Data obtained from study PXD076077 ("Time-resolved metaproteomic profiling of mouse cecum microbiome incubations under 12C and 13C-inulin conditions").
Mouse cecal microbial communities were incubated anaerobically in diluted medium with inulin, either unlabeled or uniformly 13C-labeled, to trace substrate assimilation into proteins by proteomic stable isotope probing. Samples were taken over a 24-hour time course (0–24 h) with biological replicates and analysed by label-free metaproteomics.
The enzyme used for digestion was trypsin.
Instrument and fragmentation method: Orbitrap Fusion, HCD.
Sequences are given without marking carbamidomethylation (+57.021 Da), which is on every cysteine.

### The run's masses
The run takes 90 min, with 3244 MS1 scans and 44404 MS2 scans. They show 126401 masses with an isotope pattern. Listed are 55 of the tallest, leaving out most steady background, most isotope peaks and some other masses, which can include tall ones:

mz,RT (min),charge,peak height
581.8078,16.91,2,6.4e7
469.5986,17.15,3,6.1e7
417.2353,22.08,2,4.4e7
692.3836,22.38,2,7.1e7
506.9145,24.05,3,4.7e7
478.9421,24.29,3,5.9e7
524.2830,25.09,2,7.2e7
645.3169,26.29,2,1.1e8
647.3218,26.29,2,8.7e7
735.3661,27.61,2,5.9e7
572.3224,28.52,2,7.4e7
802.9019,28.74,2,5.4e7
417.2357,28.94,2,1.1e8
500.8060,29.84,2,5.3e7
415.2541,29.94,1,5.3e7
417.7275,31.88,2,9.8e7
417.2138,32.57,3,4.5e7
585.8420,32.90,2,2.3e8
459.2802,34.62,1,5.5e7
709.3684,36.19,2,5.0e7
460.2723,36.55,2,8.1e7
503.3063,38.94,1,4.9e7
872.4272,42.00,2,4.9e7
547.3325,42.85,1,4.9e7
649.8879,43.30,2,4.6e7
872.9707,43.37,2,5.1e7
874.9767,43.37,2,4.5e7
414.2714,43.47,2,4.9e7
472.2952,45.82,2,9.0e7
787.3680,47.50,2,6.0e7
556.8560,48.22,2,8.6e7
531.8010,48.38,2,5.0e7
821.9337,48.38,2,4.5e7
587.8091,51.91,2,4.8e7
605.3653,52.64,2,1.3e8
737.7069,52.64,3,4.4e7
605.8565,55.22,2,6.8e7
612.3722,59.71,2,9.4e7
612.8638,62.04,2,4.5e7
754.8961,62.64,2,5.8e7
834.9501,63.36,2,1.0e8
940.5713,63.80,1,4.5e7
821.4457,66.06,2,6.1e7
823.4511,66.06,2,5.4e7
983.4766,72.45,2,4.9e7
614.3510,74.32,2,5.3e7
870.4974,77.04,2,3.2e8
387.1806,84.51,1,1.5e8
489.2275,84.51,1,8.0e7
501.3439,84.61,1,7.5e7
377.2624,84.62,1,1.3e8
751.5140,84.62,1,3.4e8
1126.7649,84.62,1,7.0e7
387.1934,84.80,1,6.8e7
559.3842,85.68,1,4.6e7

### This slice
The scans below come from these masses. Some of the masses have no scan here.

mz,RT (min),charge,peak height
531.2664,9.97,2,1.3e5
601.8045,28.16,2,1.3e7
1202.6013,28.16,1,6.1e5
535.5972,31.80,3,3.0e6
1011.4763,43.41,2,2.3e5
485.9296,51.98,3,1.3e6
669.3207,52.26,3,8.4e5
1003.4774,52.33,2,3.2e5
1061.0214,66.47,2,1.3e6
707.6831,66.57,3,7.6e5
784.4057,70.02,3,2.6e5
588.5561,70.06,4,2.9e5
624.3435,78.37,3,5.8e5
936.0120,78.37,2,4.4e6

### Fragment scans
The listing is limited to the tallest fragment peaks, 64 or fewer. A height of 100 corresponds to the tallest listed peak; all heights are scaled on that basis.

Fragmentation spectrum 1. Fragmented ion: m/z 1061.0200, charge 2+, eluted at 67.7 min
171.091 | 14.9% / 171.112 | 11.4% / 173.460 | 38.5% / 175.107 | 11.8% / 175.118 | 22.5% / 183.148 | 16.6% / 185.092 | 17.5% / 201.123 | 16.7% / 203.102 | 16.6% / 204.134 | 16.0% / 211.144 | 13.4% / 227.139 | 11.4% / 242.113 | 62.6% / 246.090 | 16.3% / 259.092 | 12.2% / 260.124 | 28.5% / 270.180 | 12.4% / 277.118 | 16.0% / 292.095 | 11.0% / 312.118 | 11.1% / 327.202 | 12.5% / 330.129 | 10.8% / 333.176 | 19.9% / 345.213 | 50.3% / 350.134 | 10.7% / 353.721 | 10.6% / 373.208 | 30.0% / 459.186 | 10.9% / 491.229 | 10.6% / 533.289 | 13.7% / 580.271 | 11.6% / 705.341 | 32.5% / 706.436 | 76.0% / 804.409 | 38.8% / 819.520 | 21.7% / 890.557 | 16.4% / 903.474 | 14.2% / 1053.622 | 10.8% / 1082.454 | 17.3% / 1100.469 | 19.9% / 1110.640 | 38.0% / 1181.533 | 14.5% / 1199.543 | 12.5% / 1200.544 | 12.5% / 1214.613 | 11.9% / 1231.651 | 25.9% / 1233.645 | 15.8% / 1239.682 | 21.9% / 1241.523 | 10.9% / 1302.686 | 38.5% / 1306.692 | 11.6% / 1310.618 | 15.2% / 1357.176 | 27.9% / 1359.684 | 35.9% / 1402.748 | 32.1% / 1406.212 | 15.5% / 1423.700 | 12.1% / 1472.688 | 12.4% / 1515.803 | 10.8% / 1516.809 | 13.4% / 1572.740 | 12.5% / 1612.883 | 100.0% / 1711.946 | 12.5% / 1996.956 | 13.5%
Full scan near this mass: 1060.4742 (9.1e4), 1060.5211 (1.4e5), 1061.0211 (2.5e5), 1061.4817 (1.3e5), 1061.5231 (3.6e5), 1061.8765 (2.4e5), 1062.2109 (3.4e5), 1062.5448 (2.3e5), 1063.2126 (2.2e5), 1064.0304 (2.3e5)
Candidate sequences:
* EEAFENVASQLVVGDTVEGK: confident, 99%
Ions assigned:
204.134,y2+
259.092,b2+
312.118,b3-H2O+
330.129,b3+
333.176,y3+
459.186,b4-H2O+
533.289,y5+
705.341,y7+
804.409,y8+
903.474,y9+
1200.544,b11-H2O+
1214.613,y12-NH3+
1231.651,y12+
1302.686,y13+
1515.803,y15+
1516.809,y15+ 13C

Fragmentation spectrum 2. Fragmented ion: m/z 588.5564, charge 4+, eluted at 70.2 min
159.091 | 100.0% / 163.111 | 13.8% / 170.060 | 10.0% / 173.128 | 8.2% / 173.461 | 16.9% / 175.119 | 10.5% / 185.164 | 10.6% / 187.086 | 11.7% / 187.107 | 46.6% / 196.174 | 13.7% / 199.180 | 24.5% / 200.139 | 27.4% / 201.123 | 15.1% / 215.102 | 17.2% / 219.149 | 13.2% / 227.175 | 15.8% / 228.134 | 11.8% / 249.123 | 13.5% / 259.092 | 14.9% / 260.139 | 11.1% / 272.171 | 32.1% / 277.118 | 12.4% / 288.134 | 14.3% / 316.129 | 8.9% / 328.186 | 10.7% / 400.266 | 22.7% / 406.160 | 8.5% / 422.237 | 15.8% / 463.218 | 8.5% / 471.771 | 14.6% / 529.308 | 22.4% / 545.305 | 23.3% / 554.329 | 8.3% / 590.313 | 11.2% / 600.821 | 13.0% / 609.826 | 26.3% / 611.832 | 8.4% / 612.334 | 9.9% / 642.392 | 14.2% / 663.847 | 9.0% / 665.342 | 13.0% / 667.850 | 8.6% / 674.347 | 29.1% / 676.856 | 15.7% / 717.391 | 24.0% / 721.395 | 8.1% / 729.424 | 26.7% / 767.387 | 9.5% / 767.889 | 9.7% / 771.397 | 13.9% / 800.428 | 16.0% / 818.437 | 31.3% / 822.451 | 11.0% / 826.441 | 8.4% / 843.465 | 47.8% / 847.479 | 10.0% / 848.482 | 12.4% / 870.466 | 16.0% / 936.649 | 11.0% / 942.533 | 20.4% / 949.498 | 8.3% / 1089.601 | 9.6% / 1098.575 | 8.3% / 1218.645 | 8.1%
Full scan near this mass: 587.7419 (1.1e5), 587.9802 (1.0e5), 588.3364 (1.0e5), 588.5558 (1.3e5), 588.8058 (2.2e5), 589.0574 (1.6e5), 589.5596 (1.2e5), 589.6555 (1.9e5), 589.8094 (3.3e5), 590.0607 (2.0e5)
Candidate sequences:
* NLKPTYTWEEFVNSLEKPR: confident, 99%
Ions assigned:
159.091,immonium W
173.128,int(SL-CO)
175.119,y1+
200.139,a2+
201.123,int(SL)
228.134,b2+
249.123,int(EF-CO)
259.092,int(EE)
260.139,int(TW-CO)
272.171,y2+
277.118,int(EF)
288.134,int(TW)
316.129,int(WE)
400.266,y3+
406.160,int(EEF)
422.237,y7++
463.218,int(PTYT)
471.771,y8++
529.308,y4+
545.305,y9++
554.329,b5+
600.821,y10-H2O++
609.826,y10++
642.392,y5+
665.342,y11-H2O++
674.347,y11++
717.391,b6+
729.424,y6+
767.387,y12++
767.889,y12++ 13C
800.428,b7-H2O+
818.437,b7+
826.441,y7-NH3+
843.465,y7+
942.533,y8+
1089.601,y9+
1218.645,y10+

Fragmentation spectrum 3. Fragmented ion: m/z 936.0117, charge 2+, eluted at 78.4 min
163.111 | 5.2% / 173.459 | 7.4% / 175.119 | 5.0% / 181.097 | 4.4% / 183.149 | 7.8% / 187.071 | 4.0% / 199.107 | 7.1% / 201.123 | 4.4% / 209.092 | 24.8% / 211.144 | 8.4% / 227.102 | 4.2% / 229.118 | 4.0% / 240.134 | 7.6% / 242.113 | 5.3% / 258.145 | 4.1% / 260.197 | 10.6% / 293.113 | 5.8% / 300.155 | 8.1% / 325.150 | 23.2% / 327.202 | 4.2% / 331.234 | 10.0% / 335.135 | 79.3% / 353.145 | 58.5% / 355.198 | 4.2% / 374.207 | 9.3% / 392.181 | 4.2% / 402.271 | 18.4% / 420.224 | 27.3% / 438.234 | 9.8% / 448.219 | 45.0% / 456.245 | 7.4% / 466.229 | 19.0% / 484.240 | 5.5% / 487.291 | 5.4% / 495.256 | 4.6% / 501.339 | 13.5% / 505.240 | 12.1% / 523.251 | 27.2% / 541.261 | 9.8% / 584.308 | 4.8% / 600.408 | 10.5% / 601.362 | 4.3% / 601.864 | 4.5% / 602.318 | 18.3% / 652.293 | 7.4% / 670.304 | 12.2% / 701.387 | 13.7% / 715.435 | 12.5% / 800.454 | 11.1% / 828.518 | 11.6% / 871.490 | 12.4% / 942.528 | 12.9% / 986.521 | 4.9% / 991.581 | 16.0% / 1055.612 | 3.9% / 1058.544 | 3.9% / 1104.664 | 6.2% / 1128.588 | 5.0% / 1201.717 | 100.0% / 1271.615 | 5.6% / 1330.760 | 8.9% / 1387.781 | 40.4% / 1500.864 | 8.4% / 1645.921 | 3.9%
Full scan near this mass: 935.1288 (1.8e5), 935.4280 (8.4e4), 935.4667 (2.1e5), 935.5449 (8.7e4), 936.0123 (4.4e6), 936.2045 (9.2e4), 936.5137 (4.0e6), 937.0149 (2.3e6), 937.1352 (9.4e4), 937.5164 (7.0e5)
Candidate sequences:
* EPGAQGEPLYLDVVAALK selected as M+1: probable, 90%
Ions assigned:
199.107,a2+
209.092,b2-H2O+
227.102,b2+
260.197,y2+
331.234,y3+
374.207,int(PLY)
392.181,int(YLD)
402.271,y4+
487.291,y9-H2O++
501.339,y5+
600.408,y6+
601.362,y11++
601.864,y11++ 13C
602.318,int(PLYLD)
701.387,int(PLYLDV)
715.435,y7+
828.518,y8+
991.581,y9+
1104.664,y10+
1201.717,y11+
1330.760,y12+
1387.781,y13+

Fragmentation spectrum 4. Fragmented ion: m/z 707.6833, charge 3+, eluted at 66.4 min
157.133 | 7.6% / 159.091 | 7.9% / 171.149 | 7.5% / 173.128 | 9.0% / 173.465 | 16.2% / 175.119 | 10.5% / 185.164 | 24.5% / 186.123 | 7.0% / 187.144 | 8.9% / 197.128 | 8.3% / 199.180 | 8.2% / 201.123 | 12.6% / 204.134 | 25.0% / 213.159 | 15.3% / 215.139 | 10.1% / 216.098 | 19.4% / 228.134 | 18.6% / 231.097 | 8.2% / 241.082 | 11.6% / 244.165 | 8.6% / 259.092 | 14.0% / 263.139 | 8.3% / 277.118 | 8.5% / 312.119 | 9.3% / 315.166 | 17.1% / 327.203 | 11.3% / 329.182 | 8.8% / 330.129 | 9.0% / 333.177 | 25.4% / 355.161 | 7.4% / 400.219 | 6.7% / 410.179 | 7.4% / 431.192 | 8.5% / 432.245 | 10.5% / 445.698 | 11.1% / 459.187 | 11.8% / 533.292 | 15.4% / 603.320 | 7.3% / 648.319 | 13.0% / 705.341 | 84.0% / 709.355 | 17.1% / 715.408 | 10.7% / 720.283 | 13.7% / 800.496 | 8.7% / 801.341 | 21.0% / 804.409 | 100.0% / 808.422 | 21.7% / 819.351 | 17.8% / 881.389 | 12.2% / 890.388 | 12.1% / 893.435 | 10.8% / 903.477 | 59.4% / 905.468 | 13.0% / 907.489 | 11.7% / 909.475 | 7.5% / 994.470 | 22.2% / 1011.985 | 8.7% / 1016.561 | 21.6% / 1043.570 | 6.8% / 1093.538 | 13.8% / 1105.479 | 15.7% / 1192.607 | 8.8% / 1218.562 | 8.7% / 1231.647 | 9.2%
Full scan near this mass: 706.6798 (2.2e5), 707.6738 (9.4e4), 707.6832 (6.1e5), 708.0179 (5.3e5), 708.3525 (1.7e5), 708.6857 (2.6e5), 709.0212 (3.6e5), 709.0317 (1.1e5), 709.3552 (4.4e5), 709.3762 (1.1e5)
The same neutral mass as scan 1, in a different charge state. The peaks in common include that scan's b3+, y2+, y3+, y5+, y7+, y8+, y9+ and y12+.
Candidate sequences:
* EEAFENVASQLVVGDTVEGK: confident, 99%
Ions assigned:
173.128,int(TV-CO)
185.164,int(LV-CO)
186.123,y2-H2O+
201.123,int(TV)
204.134,y2+
213.159,int(LV)
216.098,int(SQ)
231.097,a2+
241.082,b2-H2O+
259.092,b2+
277.118,int(FE)
312.119,b3-H2O+
315.166,y3-H2O+
329.182,int(SQL)
330.129,b3+
333.177,y3+
400.219,int(ASQL)
432.245,y4+
459.187,b4-H2O+
533.292,y5+
648.319,y6+
705.341,y7+
720.283,b6+
801.341,b7-H2O+
804.409,y8+
819.351,b7+
890.388,b8+
903.477,y9+
1016.561,y10+
1105.479,b10+
1218.562,b11+
1231.647,y12+

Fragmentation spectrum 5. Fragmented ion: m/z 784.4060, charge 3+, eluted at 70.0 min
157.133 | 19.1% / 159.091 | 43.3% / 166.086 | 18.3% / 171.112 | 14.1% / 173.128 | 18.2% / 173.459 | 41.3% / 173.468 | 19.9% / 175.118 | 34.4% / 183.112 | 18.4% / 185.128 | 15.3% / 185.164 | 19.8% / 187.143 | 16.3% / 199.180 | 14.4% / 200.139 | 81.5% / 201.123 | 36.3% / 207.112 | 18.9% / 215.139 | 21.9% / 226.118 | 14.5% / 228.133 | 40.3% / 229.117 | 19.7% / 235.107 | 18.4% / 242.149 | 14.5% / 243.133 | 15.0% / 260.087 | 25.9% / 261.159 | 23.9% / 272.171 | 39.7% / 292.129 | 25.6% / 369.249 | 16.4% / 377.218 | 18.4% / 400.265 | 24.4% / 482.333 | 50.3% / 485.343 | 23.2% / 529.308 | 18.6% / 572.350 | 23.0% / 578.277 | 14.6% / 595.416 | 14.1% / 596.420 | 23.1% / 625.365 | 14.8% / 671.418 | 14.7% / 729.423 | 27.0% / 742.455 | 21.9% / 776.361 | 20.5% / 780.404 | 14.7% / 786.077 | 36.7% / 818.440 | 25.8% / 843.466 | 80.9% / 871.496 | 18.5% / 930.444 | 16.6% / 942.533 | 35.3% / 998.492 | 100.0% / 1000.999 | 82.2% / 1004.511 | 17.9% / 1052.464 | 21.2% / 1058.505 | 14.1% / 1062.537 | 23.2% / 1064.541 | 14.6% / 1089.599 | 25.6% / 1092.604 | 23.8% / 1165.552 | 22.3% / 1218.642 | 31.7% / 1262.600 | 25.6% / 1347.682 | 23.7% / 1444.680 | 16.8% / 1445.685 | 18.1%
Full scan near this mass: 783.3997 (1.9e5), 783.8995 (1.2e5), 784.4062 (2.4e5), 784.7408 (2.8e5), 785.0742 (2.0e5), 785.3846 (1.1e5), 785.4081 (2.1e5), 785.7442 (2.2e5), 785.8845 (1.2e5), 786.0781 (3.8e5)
Same neutral mass as scan 2, at another charge and at about the same time. Recurring here: scan 2's y2+, y3+, y4+, y6+, y7+, y8+, y9+ and y10+.
Candidate sequences:
* NLKPTYTWEEFVNSLEKPR: confident, 99%
Ions assigned:
159.091,immonium W
173.128,int(SL-CO)
175.118,y1+
183.112,int(SL-H2O)
200.139,a2+
201.123,int(SL)
215.139,int(LE-CO)
228.133,b2+
243.133,int(LE)
272.171,y2+
400.265,y3+
529.308,y4+
625.365,y5-NH3+
729.423,y6+
818.440,b7+
843.466,y7+
942.533,y8+
998.492,y16++
1004.511,b8+
1062.537,y17++
1089.599,y9+
1218.642,y10+
1262.600,b10+
1347.682,y11+

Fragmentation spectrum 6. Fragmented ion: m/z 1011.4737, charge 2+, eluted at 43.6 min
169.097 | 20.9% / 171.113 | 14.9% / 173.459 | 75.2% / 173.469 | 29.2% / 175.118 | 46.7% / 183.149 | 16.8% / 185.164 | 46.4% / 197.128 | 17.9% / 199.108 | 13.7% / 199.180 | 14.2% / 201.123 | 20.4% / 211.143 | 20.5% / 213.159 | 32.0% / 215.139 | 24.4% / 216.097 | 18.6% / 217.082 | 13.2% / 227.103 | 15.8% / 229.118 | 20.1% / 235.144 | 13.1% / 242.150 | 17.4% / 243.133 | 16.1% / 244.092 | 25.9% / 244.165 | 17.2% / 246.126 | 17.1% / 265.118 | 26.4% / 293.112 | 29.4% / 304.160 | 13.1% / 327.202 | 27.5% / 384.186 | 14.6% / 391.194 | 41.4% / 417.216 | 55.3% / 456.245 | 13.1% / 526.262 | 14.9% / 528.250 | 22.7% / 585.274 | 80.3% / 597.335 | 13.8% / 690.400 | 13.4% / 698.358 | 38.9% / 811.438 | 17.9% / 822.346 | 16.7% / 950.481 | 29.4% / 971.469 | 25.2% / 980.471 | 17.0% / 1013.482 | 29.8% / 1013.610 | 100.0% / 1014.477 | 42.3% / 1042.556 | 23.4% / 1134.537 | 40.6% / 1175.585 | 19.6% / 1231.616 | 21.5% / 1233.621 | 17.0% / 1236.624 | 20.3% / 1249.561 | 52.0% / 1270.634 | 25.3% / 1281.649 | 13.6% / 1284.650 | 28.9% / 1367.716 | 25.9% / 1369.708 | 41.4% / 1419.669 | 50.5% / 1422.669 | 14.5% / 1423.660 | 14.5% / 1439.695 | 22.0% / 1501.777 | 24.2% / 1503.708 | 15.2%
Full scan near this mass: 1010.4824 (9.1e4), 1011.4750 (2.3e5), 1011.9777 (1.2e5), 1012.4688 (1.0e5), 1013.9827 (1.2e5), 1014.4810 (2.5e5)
Candidate sequences:
* VLNEM(+15.99)GIDYCIIGHSER: confident, 99%
Ions assigned:
175.118,y1+
185.164,a2+
213.159,b2+
304.160,y2+
327.202,b3+
391.194,y3+
456.245,b4+
528.250,y4+
585.274,y5+
698.358,y6+
811.438,y7+
971.469,y8+
1134.537,y9+
1249.561,y10+
1419.669,y12+

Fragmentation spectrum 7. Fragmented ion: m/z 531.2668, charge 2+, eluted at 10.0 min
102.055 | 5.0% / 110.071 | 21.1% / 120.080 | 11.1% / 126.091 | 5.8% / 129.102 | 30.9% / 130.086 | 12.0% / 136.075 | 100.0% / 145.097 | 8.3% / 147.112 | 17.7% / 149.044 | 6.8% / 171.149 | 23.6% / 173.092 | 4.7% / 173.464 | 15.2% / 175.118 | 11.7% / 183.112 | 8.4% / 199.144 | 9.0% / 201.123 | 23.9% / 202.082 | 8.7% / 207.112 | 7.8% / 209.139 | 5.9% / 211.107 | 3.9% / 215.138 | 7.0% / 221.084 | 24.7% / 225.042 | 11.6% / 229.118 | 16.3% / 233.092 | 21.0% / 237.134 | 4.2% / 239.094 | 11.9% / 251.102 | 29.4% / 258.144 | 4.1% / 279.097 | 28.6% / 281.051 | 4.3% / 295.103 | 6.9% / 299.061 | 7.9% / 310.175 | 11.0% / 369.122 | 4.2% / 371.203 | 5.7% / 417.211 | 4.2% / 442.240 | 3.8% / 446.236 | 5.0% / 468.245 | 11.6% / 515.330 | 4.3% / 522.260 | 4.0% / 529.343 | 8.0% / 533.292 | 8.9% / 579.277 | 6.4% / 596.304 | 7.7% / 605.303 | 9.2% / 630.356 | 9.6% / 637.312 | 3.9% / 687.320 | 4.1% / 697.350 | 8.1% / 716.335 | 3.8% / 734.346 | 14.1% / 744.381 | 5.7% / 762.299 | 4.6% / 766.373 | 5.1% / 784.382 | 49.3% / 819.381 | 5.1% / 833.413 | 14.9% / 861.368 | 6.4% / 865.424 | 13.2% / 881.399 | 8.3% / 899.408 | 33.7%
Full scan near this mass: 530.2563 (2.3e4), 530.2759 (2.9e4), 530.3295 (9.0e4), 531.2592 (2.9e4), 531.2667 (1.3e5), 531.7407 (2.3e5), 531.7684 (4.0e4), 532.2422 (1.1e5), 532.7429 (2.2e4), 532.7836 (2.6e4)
Candidate sequences:
* EVVEYAHSK: confident, 99%
Ions assigned:
102.055,a1+
110.071,immonium H
129.102,y1-H2O+
130.086,y1-NH3+
136.075,immonium Y
147.112,y1+
201.123,a2+
211.107,b2-H2O+
229.118,b2+
310.175,b3-H2O+
371.203,y3+
417.211,y7++
442.240,y4+
522.260,p-H2O++
605.303,y5+
716.335,y6-H2O+
734.346,y6+
833.413,y7+

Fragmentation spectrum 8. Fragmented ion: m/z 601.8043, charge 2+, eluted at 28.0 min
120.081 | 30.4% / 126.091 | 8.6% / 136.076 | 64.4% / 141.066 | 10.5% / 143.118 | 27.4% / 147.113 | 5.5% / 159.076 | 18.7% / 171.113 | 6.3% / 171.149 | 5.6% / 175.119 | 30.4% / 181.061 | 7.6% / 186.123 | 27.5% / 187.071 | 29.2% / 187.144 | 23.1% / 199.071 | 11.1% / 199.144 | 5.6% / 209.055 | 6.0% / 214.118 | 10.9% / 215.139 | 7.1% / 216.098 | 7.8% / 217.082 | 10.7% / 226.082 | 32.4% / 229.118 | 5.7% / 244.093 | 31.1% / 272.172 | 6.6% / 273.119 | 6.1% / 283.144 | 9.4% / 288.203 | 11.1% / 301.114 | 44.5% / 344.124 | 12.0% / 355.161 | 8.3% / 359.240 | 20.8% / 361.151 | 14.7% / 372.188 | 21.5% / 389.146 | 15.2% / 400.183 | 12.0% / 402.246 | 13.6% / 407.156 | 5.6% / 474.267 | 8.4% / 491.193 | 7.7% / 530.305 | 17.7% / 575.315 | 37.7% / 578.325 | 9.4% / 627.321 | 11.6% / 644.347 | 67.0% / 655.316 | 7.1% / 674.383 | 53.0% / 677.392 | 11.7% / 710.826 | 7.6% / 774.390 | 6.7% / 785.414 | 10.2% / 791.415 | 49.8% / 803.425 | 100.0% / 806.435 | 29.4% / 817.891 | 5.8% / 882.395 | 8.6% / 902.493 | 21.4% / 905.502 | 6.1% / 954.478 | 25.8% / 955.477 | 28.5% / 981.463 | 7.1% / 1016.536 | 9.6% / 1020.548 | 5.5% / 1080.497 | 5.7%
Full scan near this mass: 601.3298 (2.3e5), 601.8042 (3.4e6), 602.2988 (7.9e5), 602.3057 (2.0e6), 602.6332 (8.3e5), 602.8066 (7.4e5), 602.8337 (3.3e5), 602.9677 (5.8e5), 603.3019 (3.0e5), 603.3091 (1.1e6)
Candidate sequences:
* GENVEVTDALR: confident, 99%
Ions assigned:
159.076,a2+
175.119,y1+
187.071,b2+
273.119,a3+
288.203,y2+
301.114,b3+
359.240,y3+
372.188,a4+
400.183,b4+
474.267,y4+
575.315,y5+
674.383,y6+
785.414,y7-H2O+
803.425,y7+
902.493,y8+
1016.536,y9+

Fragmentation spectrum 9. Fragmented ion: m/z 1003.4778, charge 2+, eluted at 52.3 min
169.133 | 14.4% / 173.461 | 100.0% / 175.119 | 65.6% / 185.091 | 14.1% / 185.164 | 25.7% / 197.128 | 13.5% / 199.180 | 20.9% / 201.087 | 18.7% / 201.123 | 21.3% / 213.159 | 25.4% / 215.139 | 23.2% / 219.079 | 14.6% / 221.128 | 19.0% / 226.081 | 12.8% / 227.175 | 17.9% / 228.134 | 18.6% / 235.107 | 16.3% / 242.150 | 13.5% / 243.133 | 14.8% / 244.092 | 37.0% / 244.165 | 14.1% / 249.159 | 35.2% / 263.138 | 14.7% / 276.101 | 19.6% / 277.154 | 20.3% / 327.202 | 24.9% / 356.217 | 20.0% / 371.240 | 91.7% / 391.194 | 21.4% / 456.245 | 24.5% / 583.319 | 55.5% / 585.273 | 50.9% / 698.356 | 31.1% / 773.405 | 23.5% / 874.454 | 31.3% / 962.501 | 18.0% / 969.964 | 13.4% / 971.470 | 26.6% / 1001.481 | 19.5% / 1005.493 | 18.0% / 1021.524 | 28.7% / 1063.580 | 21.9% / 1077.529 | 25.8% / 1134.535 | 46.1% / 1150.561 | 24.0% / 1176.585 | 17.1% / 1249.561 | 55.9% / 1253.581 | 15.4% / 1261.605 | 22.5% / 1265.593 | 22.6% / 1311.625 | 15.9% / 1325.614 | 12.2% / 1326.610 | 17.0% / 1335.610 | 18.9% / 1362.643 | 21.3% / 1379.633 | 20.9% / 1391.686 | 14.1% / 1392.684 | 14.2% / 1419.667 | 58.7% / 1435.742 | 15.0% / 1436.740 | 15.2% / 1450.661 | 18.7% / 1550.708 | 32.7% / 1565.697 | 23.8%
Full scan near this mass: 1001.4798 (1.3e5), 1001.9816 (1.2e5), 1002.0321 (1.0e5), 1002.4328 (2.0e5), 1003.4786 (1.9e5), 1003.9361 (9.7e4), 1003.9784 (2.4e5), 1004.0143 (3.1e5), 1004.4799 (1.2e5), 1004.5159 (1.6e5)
Against scan 6, the neutral mass is about 15.99 Da lighter. The peaks in common include that scan's y1+, y3+, y5+, y6+, y8+, y9+, y10+ and y12+.
Candidate sequences:
* VLNEMGIDYCIIGHSER: confident, 99%
Ions assigned:
175.119,y1+
185.164,a2+
213.159,b2+
327.202,b3+
391.194,y3+
456.245,b4+
585.273,y5+
698.356,y6+
971.470,y8+
1134.535,y9+
1249.561,y10+
1362.643,y11+
1419.667,y12+
1550.708,y13+

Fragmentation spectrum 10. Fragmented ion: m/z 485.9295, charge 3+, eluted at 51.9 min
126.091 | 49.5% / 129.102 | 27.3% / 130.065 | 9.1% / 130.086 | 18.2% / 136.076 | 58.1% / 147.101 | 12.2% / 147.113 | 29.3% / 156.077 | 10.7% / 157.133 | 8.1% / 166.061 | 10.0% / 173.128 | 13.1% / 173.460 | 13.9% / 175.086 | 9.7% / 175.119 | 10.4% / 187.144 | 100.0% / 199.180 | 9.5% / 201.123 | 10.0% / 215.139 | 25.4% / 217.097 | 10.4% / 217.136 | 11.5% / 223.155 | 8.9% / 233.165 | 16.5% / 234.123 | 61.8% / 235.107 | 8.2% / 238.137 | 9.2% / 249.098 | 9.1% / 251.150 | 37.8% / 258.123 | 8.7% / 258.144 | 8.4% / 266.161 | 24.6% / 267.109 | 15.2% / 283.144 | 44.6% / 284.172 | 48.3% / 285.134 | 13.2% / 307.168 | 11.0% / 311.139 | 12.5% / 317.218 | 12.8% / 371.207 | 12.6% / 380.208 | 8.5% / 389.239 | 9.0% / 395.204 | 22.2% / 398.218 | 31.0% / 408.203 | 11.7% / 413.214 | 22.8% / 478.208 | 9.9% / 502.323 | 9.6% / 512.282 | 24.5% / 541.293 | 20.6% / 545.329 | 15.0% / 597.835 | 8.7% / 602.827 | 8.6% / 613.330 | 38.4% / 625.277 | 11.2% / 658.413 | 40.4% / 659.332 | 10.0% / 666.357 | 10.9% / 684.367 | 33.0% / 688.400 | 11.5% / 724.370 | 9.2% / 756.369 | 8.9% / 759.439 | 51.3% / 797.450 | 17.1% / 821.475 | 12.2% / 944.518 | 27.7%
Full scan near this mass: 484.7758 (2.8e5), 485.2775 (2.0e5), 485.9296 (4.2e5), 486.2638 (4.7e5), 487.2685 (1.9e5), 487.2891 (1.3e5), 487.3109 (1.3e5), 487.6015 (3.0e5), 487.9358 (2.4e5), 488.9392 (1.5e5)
Candidate sequences:
* NFLHFLATVEHK: confident, 99%
Ions assigned:
129.102,y1-H2O+
130.086,y1-NH3+
147.113,y1+
234.123,a2+
266.161,y2-H2O+
284.172,y2+
307.168,y5++
395.204,y3-H2O+
398.218,int(FLH)
413.214,y3+
512.282,y4+
541.293,y9++
597.835,y10++
613.330,y5+
659.332,b5+
666.357,y6-H2O+
684.367,y6+
797.450,y7+
944.518,y8+

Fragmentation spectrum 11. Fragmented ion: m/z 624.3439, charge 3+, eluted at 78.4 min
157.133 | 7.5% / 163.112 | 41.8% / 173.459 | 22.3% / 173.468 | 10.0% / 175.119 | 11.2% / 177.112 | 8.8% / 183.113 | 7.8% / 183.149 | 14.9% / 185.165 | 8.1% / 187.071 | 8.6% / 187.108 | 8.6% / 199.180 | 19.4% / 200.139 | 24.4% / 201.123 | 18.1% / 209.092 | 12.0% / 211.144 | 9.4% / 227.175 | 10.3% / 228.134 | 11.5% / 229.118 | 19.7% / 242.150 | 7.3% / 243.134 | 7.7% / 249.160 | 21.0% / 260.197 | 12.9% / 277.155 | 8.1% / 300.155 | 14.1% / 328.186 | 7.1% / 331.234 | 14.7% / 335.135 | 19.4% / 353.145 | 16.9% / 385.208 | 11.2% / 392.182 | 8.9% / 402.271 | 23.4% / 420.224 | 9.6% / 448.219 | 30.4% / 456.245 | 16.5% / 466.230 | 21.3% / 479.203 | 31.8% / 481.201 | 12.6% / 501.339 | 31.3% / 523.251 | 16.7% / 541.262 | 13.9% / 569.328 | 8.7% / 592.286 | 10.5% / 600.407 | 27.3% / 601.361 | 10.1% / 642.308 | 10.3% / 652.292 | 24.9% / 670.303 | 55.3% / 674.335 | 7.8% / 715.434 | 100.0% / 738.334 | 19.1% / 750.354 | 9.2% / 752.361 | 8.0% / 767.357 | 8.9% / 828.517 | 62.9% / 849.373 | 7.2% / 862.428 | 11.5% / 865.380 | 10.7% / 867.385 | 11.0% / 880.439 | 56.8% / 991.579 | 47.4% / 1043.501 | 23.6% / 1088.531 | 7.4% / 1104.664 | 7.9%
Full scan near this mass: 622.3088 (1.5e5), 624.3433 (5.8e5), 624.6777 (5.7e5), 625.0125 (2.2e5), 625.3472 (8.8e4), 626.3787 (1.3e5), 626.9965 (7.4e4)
Candidate sequences:
* EPGAQGEPLYLDVVAALK selected as M+1: probable, 90%
Ions assigned:
209.092,b2-H2O+
242.150,int(VAA)
260.197,y2+
328.186,int(LDV)
331.234,y3+
385.208,int(DVVA)
392.182,int(YLD)
402.271,y4+
501.339,y5+
600.407,y6+
601.361,y11++
715.434,y7+
828.517,y8+
991.579,y9+
1104.664,y10+

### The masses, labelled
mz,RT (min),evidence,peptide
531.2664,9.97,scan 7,EVVEYAHSK
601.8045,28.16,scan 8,GENVEVTDALR
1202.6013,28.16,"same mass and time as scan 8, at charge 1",GENVEVTDALR
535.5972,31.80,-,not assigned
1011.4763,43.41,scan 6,VLNEM(+15.99)GIDYCIIGHSER
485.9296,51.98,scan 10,NFLHFLATVEHK
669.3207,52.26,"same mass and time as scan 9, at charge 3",VLNEMGIDYCIIGHSER
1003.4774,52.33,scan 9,VLNEMGIDYCIIGHSER
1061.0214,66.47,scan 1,EEAFENVASQLVVGDTVEGK
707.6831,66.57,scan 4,EEAFENVASQLVVGDTVEGK
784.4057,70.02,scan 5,NLKPTYTWEEFVNSLEKPR
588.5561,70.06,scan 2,NLKPTYTWEEFVNSLEKPR
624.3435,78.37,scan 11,EPGAQGEPLYLDVVAALK selected as M+1
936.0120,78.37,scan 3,EPGAQGEPLYLDVVAALK selected as M+1